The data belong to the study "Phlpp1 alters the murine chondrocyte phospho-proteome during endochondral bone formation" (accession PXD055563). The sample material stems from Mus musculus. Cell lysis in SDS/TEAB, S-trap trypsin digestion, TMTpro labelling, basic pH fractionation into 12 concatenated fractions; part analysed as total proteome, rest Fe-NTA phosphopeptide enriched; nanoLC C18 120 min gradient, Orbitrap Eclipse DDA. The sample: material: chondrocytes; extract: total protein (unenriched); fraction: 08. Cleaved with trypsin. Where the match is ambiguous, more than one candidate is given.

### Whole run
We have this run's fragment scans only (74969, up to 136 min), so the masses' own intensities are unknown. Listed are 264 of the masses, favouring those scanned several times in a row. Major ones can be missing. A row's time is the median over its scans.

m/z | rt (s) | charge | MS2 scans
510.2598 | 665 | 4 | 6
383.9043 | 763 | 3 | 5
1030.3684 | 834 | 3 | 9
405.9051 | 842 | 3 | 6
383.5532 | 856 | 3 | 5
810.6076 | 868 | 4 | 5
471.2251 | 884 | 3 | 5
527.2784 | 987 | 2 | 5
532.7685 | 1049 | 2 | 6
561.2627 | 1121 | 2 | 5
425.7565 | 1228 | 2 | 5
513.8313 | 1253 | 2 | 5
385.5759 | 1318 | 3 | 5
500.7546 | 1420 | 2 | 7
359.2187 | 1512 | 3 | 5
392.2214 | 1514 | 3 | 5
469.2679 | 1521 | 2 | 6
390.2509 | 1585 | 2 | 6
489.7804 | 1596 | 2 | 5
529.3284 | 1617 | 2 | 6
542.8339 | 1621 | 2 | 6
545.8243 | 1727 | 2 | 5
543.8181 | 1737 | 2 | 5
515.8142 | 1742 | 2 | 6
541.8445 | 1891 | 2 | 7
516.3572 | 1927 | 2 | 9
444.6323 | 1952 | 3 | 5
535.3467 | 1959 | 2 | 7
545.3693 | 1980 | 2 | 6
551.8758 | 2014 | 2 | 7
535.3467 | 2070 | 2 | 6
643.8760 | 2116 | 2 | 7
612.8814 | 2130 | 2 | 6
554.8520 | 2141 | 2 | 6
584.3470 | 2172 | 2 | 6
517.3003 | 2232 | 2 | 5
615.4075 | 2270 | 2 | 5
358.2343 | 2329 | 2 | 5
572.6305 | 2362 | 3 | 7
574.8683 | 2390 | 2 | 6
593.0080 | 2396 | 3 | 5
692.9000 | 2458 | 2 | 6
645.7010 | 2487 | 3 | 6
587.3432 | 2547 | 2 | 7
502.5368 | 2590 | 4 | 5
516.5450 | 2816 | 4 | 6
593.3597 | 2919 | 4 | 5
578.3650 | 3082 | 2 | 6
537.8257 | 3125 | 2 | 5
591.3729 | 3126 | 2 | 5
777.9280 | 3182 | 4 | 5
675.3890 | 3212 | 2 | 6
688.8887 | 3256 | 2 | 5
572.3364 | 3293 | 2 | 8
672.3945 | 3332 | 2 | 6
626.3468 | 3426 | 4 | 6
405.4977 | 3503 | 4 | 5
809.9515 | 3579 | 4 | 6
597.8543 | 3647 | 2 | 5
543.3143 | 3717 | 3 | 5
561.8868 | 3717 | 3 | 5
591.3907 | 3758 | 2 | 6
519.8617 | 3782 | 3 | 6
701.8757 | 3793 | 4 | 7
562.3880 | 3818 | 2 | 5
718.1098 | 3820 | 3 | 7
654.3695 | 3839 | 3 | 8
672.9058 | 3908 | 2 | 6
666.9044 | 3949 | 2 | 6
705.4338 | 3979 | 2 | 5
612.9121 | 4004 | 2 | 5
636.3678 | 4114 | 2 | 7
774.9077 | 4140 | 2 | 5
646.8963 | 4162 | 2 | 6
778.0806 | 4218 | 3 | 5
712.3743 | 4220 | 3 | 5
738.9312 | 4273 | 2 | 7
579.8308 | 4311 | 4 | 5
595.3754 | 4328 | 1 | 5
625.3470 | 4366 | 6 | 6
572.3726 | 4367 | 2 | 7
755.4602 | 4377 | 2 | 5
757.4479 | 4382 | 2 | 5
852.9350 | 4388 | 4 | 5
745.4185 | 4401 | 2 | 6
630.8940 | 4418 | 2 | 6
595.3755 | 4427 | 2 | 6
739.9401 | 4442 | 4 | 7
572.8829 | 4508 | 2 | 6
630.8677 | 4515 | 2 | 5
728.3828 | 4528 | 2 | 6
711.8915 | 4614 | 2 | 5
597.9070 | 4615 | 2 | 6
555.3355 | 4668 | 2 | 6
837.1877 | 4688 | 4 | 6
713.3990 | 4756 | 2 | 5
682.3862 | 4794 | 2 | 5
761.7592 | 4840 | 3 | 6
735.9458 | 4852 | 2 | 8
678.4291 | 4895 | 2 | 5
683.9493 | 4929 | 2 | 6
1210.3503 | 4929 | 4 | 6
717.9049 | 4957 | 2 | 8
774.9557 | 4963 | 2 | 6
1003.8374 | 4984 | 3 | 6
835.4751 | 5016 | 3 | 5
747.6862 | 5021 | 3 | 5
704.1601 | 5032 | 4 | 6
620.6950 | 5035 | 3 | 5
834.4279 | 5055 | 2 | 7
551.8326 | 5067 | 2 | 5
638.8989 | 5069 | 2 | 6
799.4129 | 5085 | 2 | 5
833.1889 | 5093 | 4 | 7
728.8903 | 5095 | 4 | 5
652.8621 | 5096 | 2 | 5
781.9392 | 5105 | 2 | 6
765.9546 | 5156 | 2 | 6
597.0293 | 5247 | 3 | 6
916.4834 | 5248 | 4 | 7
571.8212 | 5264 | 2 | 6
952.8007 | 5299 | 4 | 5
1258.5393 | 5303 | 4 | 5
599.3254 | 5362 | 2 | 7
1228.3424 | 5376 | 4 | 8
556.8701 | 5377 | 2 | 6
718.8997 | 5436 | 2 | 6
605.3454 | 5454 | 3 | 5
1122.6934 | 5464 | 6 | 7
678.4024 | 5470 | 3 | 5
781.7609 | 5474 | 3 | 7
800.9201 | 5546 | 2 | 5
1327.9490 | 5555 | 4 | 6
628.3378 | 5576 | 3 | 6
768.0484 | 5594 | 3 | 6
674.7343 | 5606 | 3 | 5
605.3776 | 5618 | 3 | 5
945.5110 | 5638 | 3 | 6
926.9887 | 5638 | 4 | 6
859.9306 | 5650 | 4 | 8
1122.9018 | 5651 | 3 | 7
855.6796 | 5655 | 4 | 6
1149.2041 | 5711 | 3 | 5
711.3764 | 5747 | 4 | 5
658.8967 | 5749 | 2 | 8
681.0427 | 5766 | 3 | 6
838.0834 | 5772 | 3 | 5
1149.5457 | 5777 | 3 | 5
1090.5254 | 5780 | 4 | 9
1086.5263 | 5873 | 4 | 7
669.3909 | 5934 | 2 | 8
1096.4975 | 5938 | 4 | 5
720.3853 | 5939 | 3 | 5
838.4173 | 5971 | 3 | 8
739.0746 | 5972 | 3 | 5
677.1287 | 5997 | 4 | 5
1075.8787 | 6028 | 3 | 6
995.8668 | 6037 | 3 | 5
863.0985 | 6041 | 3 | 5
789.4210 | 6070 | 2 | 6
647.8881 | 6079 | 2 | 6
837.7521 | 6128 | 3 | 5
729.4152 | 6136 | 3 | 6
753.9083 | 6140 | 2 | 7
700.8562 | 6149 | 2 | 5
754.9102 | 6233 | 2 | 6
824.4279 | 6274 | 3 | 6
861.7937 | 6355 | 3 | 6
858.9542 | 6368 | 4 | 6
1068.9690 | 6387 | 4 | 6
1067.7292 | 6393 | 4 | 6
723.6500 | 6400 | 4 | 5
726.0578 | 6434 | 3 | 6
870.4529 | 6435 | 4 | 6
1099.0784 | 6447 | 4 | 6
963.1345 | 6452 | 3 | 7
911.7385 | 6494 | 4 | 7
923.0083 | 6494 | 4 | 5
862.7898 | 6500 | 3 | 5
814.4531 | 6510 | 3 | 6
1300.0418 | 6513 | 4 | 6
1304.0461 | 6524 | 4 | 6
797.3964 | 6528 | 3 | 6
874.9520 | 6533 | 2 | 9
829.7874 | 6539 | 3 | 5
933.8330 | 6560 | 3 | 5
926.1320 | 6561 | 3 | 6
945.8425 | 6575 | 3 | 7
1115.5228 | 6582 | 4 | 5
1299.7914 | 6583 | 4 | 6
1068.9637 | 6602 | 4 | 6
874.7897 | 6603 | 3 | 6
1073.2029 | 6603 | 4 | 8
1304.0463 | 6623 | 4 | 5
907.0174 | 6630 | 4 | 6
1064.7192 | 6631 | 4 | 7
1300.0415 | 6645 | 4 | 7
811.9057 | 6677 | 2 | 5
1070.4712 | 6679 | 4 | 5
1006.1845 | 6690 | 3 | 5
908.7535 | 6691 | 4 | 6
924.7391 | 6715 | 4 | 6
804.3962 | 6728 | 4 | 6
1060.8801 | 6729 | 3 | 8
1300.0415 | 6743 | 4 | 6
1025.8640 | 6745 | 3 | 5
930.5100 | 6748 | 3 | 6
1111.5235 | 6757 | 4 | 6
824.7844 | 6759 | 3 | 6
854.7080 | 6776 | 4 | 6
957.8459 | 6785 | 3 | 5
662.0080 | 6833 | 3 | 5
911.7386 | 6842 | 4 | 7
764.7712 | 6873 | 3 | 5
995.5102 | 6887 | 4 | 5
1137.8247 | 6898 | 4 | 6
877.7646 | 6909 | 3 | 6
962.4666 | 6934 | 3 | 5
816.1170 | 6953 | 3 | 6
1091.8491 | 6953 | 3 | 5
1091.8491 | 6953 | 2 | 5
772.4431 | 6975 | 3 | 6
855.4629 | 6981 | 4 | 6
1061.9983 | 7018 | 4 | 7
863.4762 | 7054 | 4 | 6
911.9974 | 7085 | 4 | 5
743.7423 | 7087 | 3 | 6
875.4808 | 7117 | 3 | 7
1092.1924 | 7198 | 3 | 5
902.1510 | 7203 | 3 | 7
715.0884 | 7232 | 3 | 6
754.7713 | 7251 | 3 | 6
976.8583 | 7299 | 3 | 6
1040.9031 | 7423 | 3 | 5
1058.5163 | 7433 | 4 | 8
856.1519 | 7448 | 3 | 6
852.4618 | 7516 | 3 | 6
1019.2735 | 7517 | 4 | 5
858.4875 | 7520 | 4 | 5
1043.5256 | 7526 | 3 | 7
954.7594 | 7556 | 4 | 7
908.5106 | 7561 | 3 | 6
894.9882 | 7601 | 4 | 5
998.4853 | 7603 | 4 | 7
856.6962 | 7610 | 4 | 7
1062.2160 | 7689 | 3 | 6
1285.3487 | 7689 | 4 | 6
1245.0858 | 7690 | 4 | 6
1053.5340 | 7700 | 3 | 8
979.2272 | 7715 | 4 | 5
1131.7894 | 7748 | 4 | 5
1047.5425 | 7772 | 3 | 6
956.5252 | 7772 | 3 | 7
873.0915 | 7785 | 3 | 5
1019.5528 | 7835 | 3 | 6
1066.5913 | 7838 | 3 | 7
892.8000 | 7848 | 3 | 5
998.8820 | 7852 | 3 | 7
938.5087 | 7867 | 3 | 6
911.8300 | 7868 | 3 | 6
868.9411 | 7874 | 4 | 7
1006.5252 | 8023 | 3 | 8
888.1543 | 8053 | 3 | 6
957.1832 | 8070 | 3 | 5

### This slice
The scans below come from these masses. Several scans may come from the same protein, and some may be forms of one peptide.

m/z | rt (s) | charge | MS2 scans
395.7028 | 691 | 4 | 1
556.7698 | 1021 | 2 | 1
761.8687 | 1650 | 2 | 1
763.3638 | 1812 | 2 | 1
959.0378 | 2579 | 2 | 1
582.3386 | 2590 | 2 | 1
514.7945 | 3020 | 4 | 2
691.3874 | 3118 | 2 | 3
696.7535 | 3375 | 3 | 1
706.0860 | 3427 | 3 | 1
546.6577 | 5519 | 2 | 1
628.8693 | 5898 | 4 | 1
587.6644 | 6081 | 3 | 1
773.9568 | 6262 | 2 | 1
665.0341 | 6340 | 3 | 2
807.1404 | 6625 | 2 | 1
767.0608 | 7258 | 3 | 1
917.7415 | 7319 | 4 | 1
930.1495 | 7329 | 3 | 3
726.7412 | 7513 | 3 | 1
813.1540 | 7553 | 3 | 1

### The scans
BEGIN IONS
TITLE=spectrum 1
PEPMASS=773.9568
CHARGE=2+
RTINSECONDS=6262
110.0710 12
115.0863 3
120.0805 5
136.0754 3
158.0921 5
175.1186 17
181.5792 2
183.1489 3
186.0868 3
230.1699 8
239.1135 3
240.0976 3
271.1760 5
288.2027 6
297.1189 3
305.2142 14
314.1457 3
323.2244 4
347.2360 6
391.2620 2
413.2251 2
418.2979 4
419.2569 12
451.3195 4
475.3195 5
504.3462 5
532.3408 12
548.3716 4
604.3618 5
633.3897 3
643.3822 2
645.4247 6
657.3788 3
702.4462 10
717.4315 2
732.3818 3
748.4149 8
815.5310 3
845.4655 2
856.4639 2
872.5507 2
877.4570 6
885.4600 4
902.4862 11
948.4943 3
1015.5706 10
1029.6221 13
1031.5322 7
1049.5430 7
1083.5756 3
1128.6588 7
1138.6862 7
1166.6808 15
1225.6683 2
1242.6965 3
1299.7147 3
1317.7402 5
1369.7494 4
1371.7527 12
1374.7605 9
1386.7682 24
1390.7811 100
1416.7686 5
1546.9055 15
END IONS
Putative peptide: (tmtpro)-NLLGLGQQMLR
Chance of being right: 0.99
Assignments: 158.0921 y(1)-NH3, 175.1186 y(1), 271.1760 y(2)-NH3, 288.2027 y(2), 305.2142 tag ion, 314.1457 GQQ internal, 391.2620 a(1), 419.2569 b(1), 504.3462 a(2), 532.3408 b(2), 645.4247 b(3), 702.4462 b(4), 732.3818 y(6), 815.5310 b(5), 845.4655 y(7), 872.5507 b(6), 885.4600 y(8)-NH3, 902.4862 y(8), 1015.5706 y(9), 1128.6588 b(8), 1546.9055 precursor

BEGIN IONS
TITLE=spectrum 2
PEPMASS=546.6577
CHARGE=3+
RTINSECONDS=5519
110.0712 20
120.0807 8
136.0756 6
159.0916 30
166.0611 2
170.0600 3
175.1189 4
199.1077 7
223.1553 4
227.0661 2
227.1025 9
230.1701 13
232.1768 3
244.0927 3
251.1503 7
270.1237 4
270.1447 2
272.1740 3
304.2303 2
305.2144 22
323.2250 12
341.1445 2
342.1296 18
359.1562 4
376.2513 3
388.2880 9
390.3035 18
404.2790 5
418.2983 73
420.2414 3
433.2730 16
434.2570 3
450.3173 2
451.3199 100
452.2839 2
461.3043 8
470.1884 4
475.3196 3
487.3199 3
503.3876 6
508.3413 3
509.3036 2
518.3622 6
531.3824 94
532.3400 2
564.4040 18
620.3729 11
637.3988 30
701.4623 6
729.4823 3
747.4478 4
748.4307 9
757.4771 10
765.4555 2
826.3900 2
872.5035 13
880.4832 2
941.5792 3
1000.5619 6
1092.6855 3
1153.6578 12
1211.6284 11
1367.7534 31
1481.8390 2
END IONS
Putative peptide: (tmtpro)-LLPEDQWK(tmtpro) at M+1
Chance of being right: 0.99
Assignments: 159.0916 imm(W), 199.1077 PE-CO internal, 227.1025 PE internal, 244.0927 DQ internal, 305.2144 tag ion, 342.1296 PED internal, 390.3035 a(1), 418.2983 b(1), 451.3199 y(1), 470.1884 PEDQ internal, 503.3876 a(2), 531.3824 b(2), 620.3729 y(2)-NH3, 637.3988 y(2), 729.4823 a(4), 747.4478 y(3)-H2O, 748.4307 y(3)-NH3, 757.4771 b(4), 765.4555 y(3), 872.5035 b(5), 880.4832 y(4), 1000.5619 b(6)

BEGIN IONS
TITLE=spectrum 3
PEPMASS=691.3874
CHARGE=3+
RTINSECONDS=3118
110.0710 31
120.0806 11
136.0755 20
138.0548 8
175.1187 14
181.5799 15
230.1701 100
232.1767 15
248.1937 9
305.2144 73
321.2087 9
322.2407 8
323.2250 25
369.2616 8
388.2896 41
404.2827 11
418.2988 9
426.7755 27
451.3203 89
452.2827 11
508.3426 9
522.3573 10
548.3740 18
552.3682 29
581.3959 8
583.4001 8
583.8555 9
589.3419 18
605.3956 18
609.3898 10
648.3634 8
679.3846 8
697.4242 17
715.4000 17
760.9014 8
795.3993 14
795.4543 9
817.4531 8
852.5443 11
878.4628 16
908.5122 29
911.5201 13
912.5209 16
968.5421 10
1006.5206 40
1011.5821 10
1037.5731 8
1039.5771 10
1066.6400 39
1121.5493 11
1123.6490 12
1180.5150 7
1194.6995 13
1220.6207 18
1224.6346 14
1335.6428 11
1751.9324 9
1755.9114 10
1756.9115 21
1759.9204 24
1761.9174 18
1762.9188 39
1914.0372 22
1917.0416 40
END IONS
Putative peptide: (tmtpro)-K(tmtpro)DVDGAYM(diox)TK(tmtpro)
Chance of being right: 0.90
Assignments: 136.0755 imm(Y), 305.2144 tag ion, 369.2616 b(1)++, 426.7755 b(2)++, 451.3203 y(1), 552.3682 y(2), 589.3419 b(6)-NH3++, 679.3846 b(7)++, 715.4000 y(3), 760.9014 b(8)++, 852.5443 b(2), 878.4628 y(4), 1006.5206 y(6), 1066.6400 b(4), 1121.5493 y(7), 1194.6995 b(6), 1220.6207 y(8), 1335.6428 y(9)

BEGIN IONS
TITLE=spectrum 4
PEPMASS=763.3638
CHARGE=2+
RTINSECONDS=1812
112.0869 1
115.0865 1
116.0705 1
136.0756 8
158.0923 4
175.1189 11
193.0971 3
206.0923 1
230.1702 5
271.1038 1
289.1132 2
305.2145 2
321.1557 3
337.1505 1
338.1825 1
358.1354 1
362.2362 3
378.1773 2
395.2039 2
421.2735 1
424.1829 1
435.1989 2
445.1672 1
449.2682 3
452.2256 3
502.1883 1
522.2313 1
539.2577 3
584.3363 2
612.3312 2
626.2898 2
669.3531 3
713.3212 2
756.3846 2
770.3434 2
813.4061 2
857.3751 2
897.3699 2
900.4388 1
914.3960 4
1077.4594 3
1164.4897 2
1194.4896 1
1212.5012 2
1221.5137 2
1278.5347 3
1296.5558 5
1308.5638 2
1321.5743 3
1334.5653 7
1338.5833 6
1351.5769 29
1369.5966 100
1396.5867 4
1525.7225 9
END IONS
Putative peptide: (tmtpro)-GSYGSGSSSGGYR
Chance of being right: 0.99
Assignments: 112.0869 imm(R-NH3), 136.0756 imm(Y), 158.0923 y(1)-NH3, 175.1189 y(1), 289.1132 GSGS internal, 305.2145 tag ion, 321.1557 y(2)-NH3, 338.1825 y(2), 362.2362 b(1), 378.1773 y(3)-NH3, 395.2039 y(3), 421.2735 a(2), 435.1989 y(4)-NH3, 449.2682 b(2), 452.2256 y(4), 522.2313 y(5)-NH3, 539.2577 y(5), 584.3363 a(3), 612.3312 b(3), 626.2898 y(6), 669.3531 b(4), 713.3212 y(7), 756.3846 b(5), 770.3434 y(8), 813.4061 b(6), 857.3751 y(9), 897.3699 y(10)-NH3, 900.4388 b(7), 914.3960 y(10), 1077.4594 y(11), 1164.4897 y(12), 1525.7225 precursor

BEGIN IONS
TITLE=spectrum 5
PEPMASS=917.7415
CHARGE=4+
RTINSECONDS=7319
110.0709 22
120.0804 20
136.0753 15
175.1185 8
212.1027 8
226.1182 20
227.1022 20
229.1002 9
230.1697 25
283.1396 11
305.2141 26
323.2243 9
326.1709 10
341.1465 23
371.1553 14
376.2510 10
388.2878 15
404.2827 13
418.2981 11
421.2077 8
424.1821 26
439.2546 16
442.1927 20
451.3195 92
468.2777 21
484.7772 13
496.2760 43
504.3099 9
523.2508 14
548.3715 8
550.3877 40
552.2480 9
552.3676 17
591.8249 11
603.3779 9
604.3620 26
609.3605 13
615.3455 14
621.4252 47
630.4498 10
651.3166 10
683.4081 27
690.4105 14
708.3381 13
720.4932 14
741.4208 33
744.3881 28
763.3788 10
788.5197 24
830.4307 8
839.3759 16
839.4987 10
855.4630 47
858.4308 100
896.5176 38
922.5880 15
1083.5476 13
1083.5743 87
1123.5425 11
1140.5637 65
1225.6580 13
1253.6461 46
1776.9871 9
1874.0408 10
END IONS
Putative peptide: (tmtpro)-YFENPQGIPENTVPPPEMVGMITTVAVK(tmtpro) at M+1
Chance of being right: 0.98
Assignments: 120.0804 imm(F), 136.0753 imm(Y), 212.1027 NP internal, 226.1182 PQ internal, 227.1022 PE internal, 283.1396 PQG internal, 305.2141 tag ion, 341.1465 ENP internal, 421.2077 PPPE internal, 442.1927 PENT internal, 451.3195 y(1), 468.2777 b(1), 550.3877 y(2), 552.2480 PPPEM internal, 615.3455 b(2), 621.4252 y(3), 651.3166 PPPEMV internal, 720.4932 y(4), 744.3881 b(3), 830.4307 a(4), 858.4308 b(4), 922.5880 y(6), 1083.5476 b(6), 1123.5425 b(7)-NH3, 1140.5637 b(7), 1225.6580 a(8), 1253.6461 b(8), 1776.9871 y(14), 1874.0408 y(15)

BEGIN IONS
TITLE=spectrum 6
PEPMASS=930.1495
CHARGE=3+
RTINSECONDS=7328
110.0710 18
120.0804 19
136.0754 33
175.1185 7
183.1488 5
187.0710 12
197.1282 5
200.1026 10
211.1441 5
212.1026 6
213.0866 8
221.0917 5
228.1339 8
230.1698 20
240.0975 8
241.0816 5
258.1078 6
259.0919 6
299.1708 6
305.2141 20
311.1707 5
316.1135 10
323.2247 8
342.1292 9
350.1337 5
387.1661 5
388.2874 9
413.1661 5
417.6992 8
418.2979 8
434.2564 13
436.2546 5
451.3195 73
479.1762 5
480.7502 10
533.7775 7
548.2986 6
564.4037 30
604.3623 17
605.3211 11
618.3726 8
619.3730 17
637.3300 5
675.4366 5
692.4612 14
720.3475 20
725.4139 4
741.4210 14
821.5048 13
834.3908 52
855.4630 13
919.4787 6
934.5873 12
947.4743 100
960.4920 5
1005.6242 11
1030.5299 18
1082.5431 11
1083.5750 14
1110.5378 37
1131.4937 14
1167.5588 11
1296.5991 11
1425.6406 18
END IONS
Putative peptide: (tmtpro)-EGGGN(deam)NLYGEEMVQALEQLK(tmtpro)
Chance of being right: 0.95
Assignments: 136.0754 imm(Y), 187.0710 GE internal, 200.1026 QA internal, 221.0917 YG internal, 228.1339 NL internal, 240.0975 EQ-H2O internal, 241.0816 EE-H2O internal, 258.1078 EQ internal, 259.0919 EE internal, 299.1708 VQA internal, 305.2141 tag ion, 316.1135 GEE internal, 350.1337 YGE internal, 434.2564 b(1), 451.3195 y(1), 479.1762 YGEE internal, 548.2986 b(3), 564.4037 y(2), 605.3211 b(4), 675.4366 y(3)-NH3, 692.4612 y(3), 720.3475 b(5), 821.5048 y(4), 834.3908 b(6), 919.4787 a(7), 934.5873 y(5), 947.4743 b(7), 1005.6242 y(6), 1082.5431 a(8), 1110.5378 b(8), 1167.5588 b(9), 1296.5991 b(10), 1425.6406 b(11)

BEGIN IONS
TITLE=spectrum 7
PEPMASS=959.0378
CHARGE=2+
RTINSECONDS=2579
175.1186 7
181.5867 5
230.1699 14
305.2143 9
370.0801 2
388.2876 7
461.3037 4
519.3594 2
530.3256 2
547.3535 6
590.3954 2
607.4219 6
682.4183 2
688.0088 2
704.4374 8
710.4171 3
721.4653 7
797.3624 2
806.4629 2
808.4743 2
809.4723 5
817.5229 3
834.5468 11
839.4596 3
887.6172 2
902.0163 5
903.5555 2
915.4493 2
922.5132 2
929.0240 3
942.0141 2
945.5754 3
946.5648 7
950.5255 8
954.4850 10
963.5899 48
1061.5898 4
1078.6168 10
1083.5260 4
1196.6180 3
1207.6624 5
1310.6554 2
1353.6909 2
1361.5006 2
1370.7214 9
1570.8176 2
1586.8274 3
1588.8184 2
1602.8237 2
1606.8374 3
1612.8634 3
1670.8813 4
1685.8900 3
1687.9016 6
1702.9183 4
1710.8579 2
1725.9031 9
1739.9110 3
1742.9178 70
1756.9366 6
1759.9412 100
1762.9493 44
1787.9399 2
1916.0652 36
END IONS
Putative peptide: NK(tmtpro)YEDEINK(tmtpro)R
Chance of being right: 0.99
Assignments: 175.1186 y(1), 305.2143 tag ion, 519.3594 a(2), 530.3256 b(2)-NH3, 547.3535 b(2), 590.3954 y(2)-NH3, 607.4219 y(2), 682.4183 a(3), 704.4374 y(3)-NH3, 710.4171 b(3), 721.4653 y(3), 817.5229 y(4)-NH3, 834.5468 y(4), 839.4596 b(4), 902.0163 y(9)++, 945.5754 y(5)-H2O, 946.5648 y(5)-NH3, 950.5255 precursor-NH3++, 954.4850 b(5), 963.5899 y(5), 1061.5898 y(6)-NH3, 1078.6168 y(6), 1083.5260 b(6), 1196.6180 b(7), 1207.6624 y(7), 1310.6554 b(8), 1353.6909 y(8)-NH3, 1370.7214 y(8)

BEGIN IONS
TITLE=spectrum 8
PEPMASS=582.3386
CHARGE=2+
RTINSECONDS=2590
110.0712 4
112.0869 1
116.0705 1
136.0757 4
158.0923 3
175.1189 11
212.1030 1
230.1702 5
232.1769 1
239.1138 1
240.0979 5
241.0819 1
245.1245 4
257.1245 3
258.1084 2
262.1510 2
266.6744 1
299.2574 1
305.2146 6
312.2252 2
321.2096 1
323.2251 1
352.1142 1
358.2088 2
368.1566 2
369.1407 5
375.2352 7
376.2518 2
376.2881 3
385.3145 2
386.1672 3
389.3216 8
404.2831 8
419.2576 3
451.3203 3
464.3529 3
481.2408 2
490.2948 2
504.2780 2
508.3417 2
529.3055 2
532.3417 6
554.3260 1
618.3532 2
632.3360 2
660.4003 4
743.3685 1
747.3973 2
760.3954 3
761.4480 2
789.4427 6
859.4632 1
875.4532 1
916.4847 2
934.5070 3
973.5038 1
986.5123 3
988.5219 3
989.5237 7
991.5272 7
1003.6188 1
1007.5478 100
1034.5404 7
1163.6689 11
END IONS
Putative peptide: (tmtpro)-VQQELSR
Chance of being right: 0.50
Other contenders: (tmtpro)-VQQEISR (confidence 0.50)
Assignments under the best match: 112.0869 imm(R-NH3), 158.0923 y(1)-NH3, 175.1189 y(1), 245.1245 y(2)-NH3, 262.1510 y(2), 305.2146 tag ion, 358.2088 y(3)-NH3, 368.1566 QQE-H2O internal, 375.2352 y(3), 376.2881 a(1), 386.1672 QQE internal, 404.2831 b(1), 504.2780 y(4), 532.3417 b(2), 632.3360 y(5), 660.4003 b(3), 743.3685 y(6)-NH3, 760.3954 y(6), 761.4480 a(4), 789.4427 b(4), 1163.6689 precursor

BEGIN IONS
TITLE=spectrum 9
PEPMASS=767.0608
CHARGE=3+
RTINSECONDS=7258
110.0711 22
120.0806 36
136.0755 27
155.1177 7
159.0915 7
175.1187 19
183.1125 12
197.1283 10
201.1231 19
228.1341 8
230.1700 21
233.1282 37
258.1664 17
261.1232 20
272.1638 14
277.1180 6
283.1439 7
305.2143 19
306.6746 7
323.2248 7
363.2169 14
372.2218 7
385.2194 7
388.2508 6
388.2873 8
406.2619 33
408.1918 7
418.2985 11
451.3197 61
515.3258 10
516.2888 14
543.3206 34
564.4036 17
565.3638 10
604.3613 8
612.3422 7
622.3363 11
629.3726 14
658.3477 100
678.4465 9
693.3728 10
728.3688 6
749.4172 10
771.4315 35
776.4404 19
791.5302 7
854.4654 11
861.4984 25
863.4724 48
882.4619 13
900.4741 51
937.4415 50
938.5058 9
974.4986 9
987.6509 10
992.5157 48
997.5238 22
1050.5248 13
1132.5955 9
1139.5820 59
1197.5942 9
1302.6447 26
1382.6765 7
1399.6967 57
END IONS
Putative peptide: (tmtpro)-THN(deam)LEPYFESFINNLR
Chance of being right: 0.99
Assignments: 110.0711 imm(H), 120.0806 imm(F), 136.0755 imm(Y), 175.1187 y(1), 228.1341 IN internal, 233.1282 PY-CO internal, 261.1232 PY internal, 272.1638 b(2)++, 277.1180 FE internal, 305.2143 tag ion, 306.6746 y(5)-NH3++, 385.2194 y(3)-NH3, 406.2619 b(1), 408.1918 PYF internal, 515.3258 a(2), 516.2888 y(4), 543.3206 b(2), 612.3422 y(5)-NH3, 629.3726 y(5), 658.3477 b(3), 771.4315 b(4), 776.4404 y(6), 863.4724 y(7), 882.4619 b(5)-H2O, 900.4741 b(5), 974.4986 y(8)-H2O, 992.5157 y(8), 997.5238 b(6), 1139.5820 y(9), 1302.6447 y(10), 1382.6765 y(11)-NH3, 1399.6967 y(11)

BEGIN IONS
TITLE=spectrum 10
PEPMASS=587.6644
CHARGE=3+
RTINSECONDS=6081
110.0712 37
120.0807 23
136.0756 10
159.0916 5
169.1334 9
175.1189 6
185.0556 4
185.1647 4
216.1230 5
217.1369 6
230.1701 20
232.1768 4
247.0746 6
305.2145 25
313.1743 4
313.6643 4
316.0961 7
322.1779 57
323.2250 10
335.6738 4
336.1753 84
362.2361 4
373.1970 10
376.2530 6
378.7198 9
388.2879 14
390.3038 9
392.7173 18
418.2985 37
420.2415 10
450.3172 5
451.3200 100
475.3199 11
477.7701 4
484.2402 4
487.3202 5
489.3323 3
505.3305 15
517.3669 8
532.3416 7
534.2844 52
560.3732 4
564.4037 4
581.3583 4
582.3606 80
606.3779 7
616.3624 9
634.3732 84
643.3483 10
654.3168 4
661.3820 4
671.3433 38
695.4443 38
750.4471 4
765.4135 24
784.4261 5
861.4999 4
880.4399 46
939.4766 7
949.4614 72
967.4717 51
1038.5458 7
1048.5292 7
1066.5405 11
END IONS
Putative peptide: (tmtpro)-LSEMDSVLMK(tmtpro)
Chance of being right: 0.99
Assignments: 247.0746 MD internal, 305.2145 tag ion, 390.3038 a(1), 418.2985 b(1), 451.3200 y(1), 487.3202 b(2)-H2O, 505.3305 b(2), 582.3606 y(2), 606.3779 a(3), 616.3624 b(3)-H2O, 634.3732 b(3), 695.4443 y(3), 765.4135 b(4), 880.4399 b(5), 939.4766 a(6), 949.4614 b(6)-H2O, 967.4717 b(6), 1038.5458 a(7), 1048.5292 b(7)-H2O, 1066.5405 b(7)

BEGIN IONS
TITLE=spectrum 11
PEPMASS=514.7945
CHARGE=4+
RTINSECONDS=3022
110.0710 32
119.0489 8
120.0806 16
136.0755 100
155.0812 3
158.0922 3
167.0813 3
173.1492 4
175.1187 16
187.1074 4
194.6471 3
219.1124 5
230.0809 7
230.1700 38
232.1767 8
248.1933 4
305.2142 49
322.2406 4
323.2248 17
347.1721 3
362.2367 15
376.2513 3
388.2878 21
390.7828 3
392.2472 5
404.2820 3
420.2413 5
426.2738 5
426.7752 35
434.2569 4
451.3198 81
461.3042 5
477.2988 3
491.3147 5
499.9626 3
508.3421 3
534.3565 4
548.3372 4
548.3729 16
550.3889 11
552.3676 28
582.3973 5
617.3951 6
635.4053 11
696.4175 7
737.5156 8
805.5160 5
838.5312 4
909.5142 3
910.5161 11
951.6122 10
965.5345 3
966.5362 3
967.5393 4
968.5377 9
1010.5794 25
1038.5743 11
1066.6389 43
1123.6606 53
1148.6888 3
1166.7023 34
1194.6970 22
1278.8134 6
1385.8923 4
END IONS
Compared with scan 3, the neutral mass is about 15.99 Da lighter. Recurring here: that scan's b(2)++, b(4), b(6), y(1) and y(2).
Putative peptide: (tmtpro)-K(tmtpro)DVDGAYM(ox)TK(tmtpro)
Chance of being right: 0.99
Assignments: 136.0755 imm(Y), 305.2142 tag ion, 426.7752 b(2)++, 451.3198 y(1), 534.3565 y(2)-H2O, 552.3676 y(2), 635.4053 y(3)-CH4SO, 737.5156 b(1), 951.6122 b(3), 1066.6389 b(4), 1123.6606 b(5), 1166.7023 a(6), 1194.6970 b(6)

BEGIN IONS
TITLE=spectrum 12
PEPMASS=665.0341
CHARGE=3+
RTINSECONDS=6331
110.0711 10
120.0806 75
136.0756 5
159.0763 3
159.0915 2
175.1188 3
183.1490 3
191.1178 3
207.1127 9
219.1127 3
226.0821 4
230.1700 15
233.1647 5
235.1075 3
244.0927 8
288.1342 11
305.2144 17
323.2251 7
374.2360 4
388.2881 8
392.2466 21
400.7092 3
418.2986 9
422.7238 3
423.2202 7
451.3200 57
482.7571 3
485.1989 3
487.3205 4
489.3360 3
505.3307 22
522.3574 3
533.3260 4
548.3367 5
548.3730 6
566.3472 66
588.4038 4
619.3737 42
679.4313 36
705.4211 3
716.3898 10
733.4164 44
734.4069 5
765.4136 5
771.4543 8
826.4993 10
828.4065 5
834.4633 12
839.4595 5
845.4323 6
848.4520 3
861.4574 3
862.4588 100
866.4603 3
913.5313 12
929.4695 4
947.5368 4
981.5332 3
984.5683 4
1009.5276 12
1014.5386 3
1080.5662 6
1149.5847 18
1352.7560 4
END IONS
Putative peptide: (tmtpro)-SLNNQ(deam)FASFIDK(tmtpro)
Chance of being right: 0.70
Other contenders: (tmtpro)-SLNN(deam)QFASFIDK(tmtpro) (confidence 0.30)
Assignments under the best match: 120.0806 imm(F), 159.0763 AS internal, 191.1178 FA-CO internal, 207.1127 SF-CO internal, 219.1127 FA internal, 235.1075 SF internal, 244.0927 NQ(deam) internal, 305.2144 tag ion, 392.2466 b(1), 451.3200 y(1), 487.3205 b(2)-H2O, 505.3307 b(2), 548.3367 y(2)-H2O, 566.3472 y(2), 619.3737 b(3), 679.4313 y(3), 705.4211 a(4), 716.3898 b(4)-NH3, 733.4164 b(4), 826.4993 y(4), 834.4633 a(5), 845.4323 b(5)-NH3, 862.4588 b(5), 913.5313 y(5), 981.5332 a(6), 984.5683 y(6), 1009.5276 b(6), 1080.5662 b(7), 1149.5847 b(8)-H2O

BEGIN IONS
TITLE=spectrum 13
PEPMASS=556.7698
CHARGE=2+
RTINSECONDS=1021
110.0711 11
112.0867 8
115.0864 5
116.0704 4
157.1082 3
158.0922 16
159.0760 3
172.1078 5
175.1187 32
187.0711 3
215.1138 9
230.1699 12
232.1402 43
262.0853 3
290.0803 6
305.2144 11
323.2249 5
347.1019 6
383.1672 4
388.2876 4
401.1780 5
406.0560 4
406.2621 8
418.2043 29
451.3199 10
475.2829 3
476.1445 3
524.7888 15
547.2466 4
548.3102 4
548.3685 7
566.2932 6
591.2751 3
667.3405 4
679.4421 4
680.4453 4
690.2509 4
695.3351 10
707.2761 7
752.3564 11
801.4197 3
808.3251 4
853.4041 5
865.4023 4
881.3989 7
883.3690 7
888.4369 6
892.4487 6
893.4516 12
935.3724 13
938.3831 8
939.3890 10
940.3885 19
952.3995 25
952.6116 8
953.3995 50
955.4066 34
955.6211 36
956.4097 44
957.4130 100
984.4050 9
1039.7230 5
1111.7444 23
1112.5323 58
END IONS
Putative peptide: (tmtpro)-TC(cam)EGEGR
Chance of being right: 0.99
Assignments: 112.0867 imm(R-NH3), 157.1082 y(1)-H2O, 158.0922 y(1)-NH3, 175.1187 y(1), 215.1138 y(2)-NH3, 232.1402 y(2), 305.2144 tag ion, 347.1019 C(cam)EG internal, 401.1780 y(4)-NH3, 406.2621 b(1), 418.2043 y(4), 476.1445 C(cam)EGE internal, 547.2466 y(5), 566.2932 b(2), 667.3405 a(3), 690.2509 y(6)-NH3, 695.3351 b(3), 707.2761 y(6), 752.3564 b(4), 853.4041 a(5), 881.3989 b(5), 1112.5323 precursor

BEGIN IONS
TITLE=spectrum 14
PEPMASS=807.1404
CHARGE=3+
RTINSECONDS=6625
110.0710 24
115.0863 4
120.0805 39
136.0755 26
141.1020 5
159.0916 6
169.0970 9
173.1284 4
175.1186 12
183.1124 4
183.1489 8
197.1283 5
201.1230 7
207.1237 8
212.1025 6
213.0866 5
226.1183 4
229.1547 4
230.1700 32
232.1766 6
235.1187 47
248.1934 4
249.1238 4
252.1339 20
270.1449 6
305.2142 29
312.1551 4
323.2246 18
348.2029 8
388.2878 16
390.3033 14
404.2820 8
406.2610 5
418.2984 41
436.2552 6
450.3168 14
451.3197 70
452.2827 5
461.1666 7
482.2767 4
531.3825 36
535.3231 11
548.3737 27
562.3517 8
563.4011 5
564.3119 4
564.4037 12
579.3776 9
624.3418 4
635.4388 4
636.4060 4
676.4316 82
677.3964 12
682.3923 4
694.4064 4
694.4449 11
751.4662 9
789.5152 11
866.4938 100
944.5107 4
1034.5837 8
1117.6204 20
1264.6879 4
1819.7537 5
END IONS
Putative peptide: (tmtpro)-IIYGDPATFLPHLPQK(tmtpro) at M+1
Chance of being right: 0.99
Assignments: 110.0710 imm(H), 120.0805 imm(F), 136.0755 imm(Y), 141.1020 PA-CO internal, 169.0970 PA internal, 207.1237 PH-CO internal, 213.0866 DP internal, 226.1183 PQ internal, 235.1187 PH internal, 249.1238 TF internal, 252.1339 PAT-H2O internal, 270.1449 PAT internal, 305.2142 tag ion, 348.2029 LPH internal, 390.3033 a(1), 418.2984 b(1), 451.3197 y(1), 531.3825 b(2), 562.3517 y(2)-NH3, 579.3776 y(2), 676.4316 y(3), 694.4449 b(3), 751.4662 b(4), 789.5152 y(4), 866.4938 b(5), 944.5107 y(14)++, 1034.5837 b(7), 1117.6204 b(8)-H2O, 1264.6879 b(9)-H2O

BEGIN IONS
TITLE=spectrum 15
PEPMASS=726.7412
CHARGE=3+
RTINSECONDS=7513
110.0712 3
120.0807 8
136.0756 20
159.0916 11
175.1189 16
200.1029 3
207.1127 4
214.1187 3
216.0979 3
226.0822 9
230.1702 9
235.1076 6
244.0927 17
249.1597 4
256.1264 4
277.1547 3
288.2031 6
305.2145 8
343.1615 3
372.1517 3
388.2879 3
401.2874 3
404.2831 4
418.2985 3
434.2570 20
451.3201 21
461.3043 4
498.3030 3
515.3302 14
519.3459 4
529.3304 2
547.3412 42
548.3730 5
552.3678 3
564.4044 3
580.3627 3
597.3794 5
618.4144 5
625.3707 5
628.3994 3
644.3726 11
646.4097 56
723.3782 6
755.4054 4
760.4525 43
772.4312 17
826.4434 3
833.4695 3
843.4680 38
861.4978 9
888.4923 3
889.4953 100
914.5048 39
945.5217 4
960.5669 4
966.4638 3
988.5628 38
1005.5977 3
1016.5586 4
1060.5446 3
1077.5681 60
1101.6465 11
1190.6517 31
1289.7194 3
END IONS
Putative peptide: (tmtpro)-ELVNEVIYAAQENLIR
Chance of being right: 0.99
Assignments: 136.0756 imm(Y), 175.1189 y(1), 200.1029 AQ internal, 207.1127 YA-CO internal, 214.1187 VN internal, 216.0979 NE-CO internal, 226.0822 NE-H2O internal, 235.1076 YA internal, 244.0927 NE internal, 249.1597 IY-CO internal, 277.1547 IY internal, 288.2031 y(2), 305.2145 tag ion, 343.1615 VNE internal, 372.1517 QEN internal, 401.2874 y(3), 434.2570 b(1), 498.3030 y(4)-NH3, 515.3302 y(4), 519.3459 a(2), 529.3304 b(2)-H2O, 547.3412 b(2), 618.4144 a(3), 628.3994 b(3)-H2O, 644.3726 y(5), 646.4097 b(3), 755.4054 y(6)-NH3, 760.4525 b(4), 772.4312 y(6), 826.4434 y(7)-NH3, 843.4680 y(7), 861.4978 a(5), 889.4953 b(5), 914.5048 y(8), 960.5669 a(6), 988.5628 b(6), 1060.5446 y(9)-NH3, 1077.5681 y(9), 1101.6465 b(7), 1190.6517 y(10), 1289.7194 y(11)

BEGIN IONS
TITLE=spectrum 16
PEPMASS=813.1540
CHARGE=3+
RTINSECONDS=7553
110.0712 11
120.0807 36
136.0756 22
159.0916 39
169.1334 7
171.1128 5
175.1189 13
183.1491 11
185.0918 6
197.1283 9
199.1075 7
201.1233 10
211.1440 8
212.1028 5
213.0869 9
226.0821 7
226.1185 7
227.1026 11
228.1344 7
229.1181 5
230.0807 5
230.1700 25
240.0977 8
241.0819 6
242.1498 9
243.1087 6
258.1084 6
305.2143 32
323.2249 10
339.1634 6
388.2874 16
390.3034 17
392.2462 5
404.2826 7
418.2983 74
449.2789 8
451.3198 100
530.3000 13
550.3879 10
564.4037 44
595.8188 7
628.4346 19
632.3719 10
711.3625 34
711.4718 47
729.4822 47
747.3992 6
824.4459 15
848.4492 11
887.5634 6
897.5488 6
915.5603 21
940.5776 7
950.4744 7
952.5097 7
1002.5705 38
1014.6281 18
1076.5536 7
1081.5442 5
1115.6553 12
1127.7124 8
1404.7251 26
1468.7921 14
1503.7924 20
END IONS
Putative peptide: (tmtpro)-LPLTWVLQNQQTFLK(tmtpro)
Chance of being right: 0.99
Assignments: 120.0807 imm(F), 159.0916 imm(W), 183.1491 PL-CO internal, 211.1440 PL internal, 242.1498 LQ internal, 243.1087 QN internal, 305.2143 tag ion, 390.3034 a(1), 418.2983 b(1), 451.3198 y(1), 564.4037 y(2), 628.4346 b(3), 711.4718 y(3), 729.4822 b(4), 887.5634 a(5), 897.5488 b(5)-H2O, 915.5603 b(5), 940.5776 y(5), 1014.6281 b(6), 1127.7124 b(7)

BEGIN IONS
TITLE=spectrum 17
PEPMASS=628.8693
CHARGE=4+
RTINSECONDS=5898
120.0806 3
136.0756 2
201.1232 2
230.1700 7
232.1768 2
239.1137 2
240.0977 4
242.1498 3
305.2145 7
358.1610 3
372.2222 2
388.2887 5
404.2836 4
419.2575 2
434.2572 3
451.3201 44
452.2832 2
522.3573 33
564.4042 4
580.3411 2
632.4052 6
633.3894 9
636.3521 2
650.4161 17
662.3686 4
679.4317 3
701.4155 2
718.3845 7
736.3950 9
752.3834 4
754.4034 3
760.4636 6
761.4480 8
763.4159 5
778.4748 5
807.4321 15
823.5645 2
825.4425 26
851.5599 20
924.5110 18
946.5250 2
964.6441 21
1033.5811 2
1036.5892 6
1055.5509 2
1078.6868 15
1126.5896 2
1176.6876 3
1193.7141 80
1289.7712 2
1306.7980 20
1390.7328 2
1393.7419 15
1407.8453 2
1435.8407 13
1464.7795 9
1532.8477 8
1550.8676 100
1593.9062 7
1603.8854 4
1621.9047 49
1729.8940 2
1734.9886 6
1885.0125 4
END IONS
Putative peptide: (tmtpro)-NK(tmtpro)LNDLEDALQQAK(tmtpro)
Chance of being right: 0.99
Assignments: 242.1498 LQ internal, 305.2145 tag ion, 358.1610 DLE internal, 419.2575 b(1), 451.3201 y(1), 522.3573 y(2), 632.4052 y(3)-H2O, 633.3894 y(3)-NH3, 650.4161 y(3), 760.4636 y(4)-H2O, 761.4480 y(4)-NH3, 778.4748 y(4), 823.5645 a(2), 851.5599 b(2), 964.6441 b(3), 1078.6868 b(4), 1176.6876 b(5)-NH3, 1193.7141 b(5), 1289.7712 b(6)-NH3, 1306.7980 b(6), 1407.8453 a(7), 1435.8407 b(7), 1532.8477 b(8)-H2O, 1550.8676 b(8), 1593.9062 a(9), 1603.8854 b(9)-H2O, 1621.9047 b(9), 1734.9886 b(10)

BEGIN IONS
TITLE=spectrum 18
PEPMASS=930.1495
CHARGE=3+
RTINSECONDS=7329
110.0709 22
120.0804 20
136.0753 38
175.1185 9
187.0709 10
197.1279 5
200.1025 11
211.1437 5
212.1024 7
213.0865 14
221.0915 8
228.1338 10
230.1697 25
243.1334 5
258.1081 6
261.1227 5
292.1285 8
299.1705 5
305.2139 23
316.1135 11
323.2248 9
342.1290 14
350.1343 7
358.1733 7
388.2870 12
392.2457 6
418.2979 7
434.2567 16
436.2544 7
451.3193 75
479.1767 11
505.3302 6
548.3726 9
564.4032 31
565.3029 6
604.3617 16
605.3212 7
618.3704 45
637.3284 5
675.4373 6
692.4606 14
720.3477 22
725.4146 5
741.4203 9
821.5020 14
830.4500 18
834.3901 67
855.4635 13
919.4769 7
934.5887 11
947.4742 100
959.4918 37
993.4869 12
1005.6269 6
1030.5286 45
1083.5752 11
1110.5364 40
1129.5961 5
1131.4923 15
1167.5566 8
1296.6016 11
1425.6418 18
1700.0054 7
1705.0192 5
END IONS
The same precursor as scan 6 and at about the same time. Recurring here: scan 6's b(10), b(11), y(1), y(2), y(3), y(4), y(5) and y(6).
Putative peptide: (tmtpro)-EGGGN(deam)NLYGEEMVQALEQLK(tmtpro)
Chance of being right: 0.95
Assignments: 136.0753 imm(Y), 187.0709 GE internal, 200.1025 QA internal, 221.0915 YG internal, 228.1338 NL internal, 243.1334 LE internal, 258.1081 EQ internal, 299.1705 VQA internal, 305.2139 tag ion, 316.1135 GEE internal, 350.1343 YGE internal, 434.2567 b(1), 451.3193 y(1), 479.1767 YGEE internal, 564.4032 y(2), 605.3212 b(4), 675.4373 y(3)-NH3, 692.4606 y(3), 720.3477 b(5), 821.5020 y(4), 834.3901 b(6), 919.4769 a(7), 934.5887 y(5), 947.4742 b(7), 1005.6269 y(6), 1110.5364 b(8), 1167.5566 b(9), 1296.6016 b(10), 1425.6418 b(11)

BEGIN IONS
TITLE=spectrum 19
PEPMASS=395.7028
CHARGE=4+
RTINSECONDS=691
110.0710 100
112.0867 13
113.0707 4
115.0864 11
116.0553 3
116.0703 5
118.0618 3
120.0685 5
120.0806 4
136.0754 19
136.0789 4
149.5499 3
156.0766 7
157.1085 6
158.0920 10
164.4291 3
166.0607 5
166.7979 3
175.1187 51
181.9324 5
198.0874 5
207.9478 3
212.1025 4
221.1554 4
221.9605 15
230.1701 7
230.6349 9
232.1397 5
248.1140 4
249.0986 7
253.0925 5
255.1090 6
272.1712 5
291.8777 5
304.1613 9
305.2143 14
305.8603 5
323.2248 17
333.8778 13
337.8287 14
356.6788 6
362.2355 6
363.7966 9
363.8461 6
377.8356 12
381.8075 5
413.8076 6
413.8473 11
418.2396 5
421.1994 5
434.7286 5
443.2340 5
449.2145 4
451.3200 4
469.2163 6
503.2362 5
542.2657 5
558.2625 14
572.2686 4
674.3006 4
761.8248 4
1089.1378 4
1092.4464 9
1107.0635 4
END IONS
Putative peptide: (tmtpro)-DRYEHDRER
Chance of being right: 0.98
Assignments: 110.0710 imm(H), 112.0867 imm(R-NH3), 136.0754 imm(Y), 157.1085 y(1)-H2O, 158.0920 y(1)-NH3, 175.1187 y(1), 230.6349 y(3)++, 253.0925 HD internal, 304.1613 y(2), 305.2143 tag ion, 356.6788 y(5)++, 421.1994 y(6)++, 434.7286 b(4)++, 443.2340 y(3)-NH3, 449.2145 RYE internal, 558.2625 y(4)-NH3, 572.2686 y(8)-NH3++

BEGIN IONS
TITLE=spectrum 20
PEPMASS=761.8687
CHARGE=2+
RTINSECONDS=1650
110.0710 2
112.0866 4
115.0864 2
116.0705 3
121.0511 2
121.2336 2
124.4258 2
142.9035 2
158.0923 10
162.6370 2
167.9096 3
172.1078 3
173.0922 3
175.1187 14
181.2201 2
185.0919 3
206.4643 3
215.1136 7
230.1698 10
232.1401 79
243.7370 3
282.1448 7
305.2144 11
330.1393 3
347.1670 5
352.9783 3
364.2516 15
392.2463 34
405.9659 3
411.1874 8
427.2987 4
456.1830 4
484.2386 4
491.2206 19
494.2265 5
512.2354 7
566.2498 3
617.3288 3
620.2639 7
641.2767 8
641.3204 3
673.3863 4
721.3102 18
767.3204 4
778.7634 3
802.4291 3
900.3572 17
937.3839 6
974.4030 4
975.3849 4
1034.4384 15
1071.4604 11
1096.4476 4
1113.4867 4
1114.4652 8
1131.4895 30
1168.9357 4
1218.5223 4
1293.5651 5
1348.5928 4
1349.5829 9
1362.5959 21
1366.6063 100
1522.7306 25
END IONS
Putative peptide: (tmtpro)-SPPSETEGSDGR
Chance of being right: 0.99
Assignments: 112.0866 imm(R-NH3), 158.0923 y(1)-NH3, 175.1187 y(1), 185.0919 PS internal, 215.1136 y(2)-NH3, 232.1401 y(2), 282.1448 PPS internal, 305.2144 tag ion, 330.1393 y(3)-NH3, 347.1670 y(3), 364.2516 a(1), 392.2463 b(1), 411.1874 PPSE internal, 491.2206 y(5), 512.2354 PPSET internal, 566.2498 y(11)++, 620.2639 y(6), 641.2767 PPSETE internal, 673.3863 b(4), 721.3102 y(7), 802.4291 b(5), 937.3839 y(9), 1034.4384 y(10), 1113.4867 y(11)-H2O, 1114.4652 y(11)-NH3, 1131.4895 y(11), 1522.7306 precursor

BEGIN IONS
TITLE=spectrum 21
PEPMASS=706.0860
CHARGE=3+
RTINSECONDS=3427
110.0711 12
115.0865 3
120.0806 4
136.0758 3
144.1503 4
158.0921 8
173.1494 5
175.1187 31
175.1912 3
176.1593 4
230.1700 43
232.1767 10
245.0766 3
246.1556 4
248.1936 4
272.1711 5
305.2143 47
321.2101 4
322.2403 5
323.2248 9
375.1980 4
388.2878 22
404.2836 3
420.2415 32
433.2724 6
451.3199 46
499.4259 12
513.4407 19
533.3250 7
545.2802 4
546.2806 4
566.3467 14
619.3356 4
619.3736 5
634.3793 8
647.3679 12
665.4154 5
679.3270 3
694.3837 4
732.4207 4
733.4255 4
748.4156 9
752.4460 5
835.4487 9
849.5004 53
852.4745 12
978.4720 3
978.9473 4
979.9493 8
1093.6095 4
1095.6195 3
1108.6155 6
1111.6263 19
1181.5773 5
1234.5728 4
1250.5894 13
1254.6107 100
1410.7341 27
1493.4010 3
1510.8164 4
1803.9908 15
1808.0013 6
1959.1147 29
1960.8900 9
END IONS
Putative peptide: (tmtpro)-DLNTSK(tmtpro)PSVDK(tmtpro)
Chance of being right: 0.99
Assignments: 305.2143 tag ion, 420.2415 b(1), 451.3199 y(1), 533.3250 b(2), 566.3467 y(2), 619.3736 a(3), 634.3793 b(6)++, 647.3679 b(3), 665.4154 y(3), 748.4156 b(4), 752.4460 y(4), 835.4487 b(5), 849.5004 y(5)

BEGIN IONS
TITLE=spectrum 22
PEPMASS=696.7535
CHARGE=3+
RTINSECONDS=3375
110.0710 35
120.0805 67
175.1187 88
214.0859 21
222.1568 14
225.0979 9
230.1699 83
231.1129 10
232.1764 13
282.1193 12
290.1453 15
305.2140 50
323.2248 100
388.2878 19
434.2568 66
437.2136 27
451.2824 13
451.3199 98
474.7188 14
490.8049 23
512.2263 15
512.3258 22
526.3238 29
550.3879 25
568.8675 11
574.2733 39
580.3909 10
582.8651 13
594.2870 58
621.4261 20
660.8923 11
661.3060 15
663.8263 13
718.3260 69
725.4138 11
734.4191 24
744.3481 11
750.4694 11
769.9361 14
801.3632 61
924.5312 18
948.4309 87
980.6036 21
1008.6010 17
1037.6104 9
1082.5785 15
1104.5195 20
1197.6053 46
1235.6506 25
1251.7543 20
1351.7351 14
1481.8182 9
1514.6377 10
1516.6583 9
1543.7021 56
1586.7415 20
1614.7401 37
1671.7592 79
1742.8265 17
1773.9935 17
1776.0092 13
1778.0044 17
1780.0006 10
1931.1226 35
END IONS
Putative peptide: (tmtpro)-K(tmtpro)ENALSSEAVK(tmtpro)
Chance of being right: 0.99
Assignments: 305.2140 tag ion, 451.3199 y(1), 490.8049 b(3)++, 526.3238 b(4)++, 550.3879 y(2), 582.8651 b(5)++, 621.4261 y(3), 660.8923 b(7)-H2O++, 725.4138 b(8)-H2O++, 734.4191 b(8)++, 750.4694 y(4), 769.9361 b(9)++, 924.5312 y(6), 980.6036 b(3), 1037.6104 y(7), 1251.7543 b(6), 1351.7351 y(10)

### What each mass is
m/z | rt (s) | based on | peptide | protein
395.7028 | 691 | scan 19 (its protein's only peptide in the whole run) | (tmtpro)-DRYEHDRER | Zc3h13 (rests on one peptide)
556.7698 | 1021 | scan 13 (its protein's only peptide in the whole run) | (tmtpro)-TC(cam)EGEGR | Samtor (rests on one peptide)
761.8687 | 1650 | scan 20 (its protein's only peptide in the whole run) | (tmtpro)-SPPSETEGSDGR | Pip4k2c (rests on one peptide)
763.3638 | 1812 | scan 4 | (tmtpro)-GSYGSGSSSGGYR | KRT1 of Homo sapiens (or a close relative), a contaminant
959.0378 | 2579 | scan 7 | NK(tmtpro)YEDEINK(tmtpro)R | KRT1 of Homo sapiens (or a close relative), a contaminant
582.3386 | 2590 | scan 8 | (tmtpro)-VQQELSR (I or L uncertain) | Gss (or a close relative)
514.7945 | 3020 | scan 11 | (tmtpro)-K(tmtpro)DVDGAYM(ox)TK(tmtpro) | KRT1 of Homo sapiens (or a close relative), a contaminant
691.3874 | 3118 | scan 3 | (tmtpro)-K(tmtpro)DVDGAYM(diox)TK(tmtpro) | KRT1 of Homo sapiens (or a close relative), a contaminant
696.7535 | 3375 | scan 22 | (tmtpro)-K(tmtpro)ENALSSEAVK(tmtpro) | Crybg3
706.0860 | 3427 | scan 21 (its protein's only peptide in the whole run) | (tmtpro)-DLNTSK(tmtpro)PSVDK(tmtpro) | Rnf213 (rests on one peptide)
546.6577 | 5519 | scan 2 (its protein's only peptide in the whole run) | (tmtpro)-LLPEDQWK(tmtpro) at M+1 | Dis3l2 (rests on one peptide)
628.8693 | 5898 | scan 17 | (tmtpro)-NK(tmtpro)LNDLEDALQQAK(tmtpro) | KRT1 of Homo sapiens (or a close relative), a contaminant
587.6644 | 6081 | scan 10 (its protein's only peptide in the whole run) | (tmtpro)-LSEMDSVLMK(tmtpro) | Pigg (rests on one peptide)
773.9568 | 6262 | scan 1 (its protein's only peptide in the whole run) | (tmtpro)-NLLGLGQQMLR | Slc7a1 (rests on one peptide)
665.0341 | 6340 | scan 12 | (tmtpro)-SLNNQ(deam)FASFIDK(tmtpro) (site uncertain) | KRT1 of Homo sapiens (or a close relative), a contaminant
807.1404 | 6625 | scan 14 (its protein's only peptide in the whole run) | (tmtpro)-IIYGDPATFLPHLPQK(tmtpro) at M+1 | Rnf213 (rests on one peptide)
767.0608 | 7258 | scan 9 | (tmtpro)-THN(deam)LEPYFESFINNLR | KRT1 of Homo sapiens (or a close relative), a contaminant
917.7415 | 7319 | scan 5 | (tmtpro)-YFENPQGIPENTVPPPEMVGMITTVAVK(tmtpro) at M+1 | Trrap
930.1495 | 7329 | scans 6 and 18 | (tmtpro)-EGGGN(deam)NLYGEEMVQALEQLK(tmtpro) | Gss
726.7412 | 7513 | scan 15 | (tmtpro)-ELVNEVIYAAQENLIR | Crybg3
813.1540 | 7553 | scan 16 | (tmtpro)-LPLTWVLQNQQTFLK(tmtpro) | Trrap

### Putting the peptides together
- Scans 3, 4, 7, 9, 11, 12 and 17: 6 peptides of Keratin, type II cytoskeletal 1 (KRT1, P04264, Homo sapiens), a common contaminant. These scans cover residues 186-197, 224-239, 268-277, 289-298, 442-455 and 576-588 of its 644 residues. 1 of the peptides could also come from a close relative.
- Scans 5 and 16: 2 peptides of Transformation/transcription domain-associated protein (Trrap, A0A1D5RLL4). These scans cover residues 172-199 and 1172-1186 of its 3859 residues.
- Scans 6, 8 and 18: 2 peptides of Glutathione synthetase (Gss, P51855). These scans cover residues 307-313 and 368-387 of its 474 residues. 1 of the peptides could also come from a close relative.
- Scans 14 and 21: 2 peptides of E3 ubiquitin-protein ligase RNF213 (Rnf213, E9Q555). These scans cover residues 192-202 and 4660-4675 of its 5148 residues.
- Scans 15 and 22: 2 peptides of Beta-gamma crystallin domain containing 3 (Crybg3, A0A338P6N4). These scans cover residues 62-72 and 1287-1302 of its 2952 residues.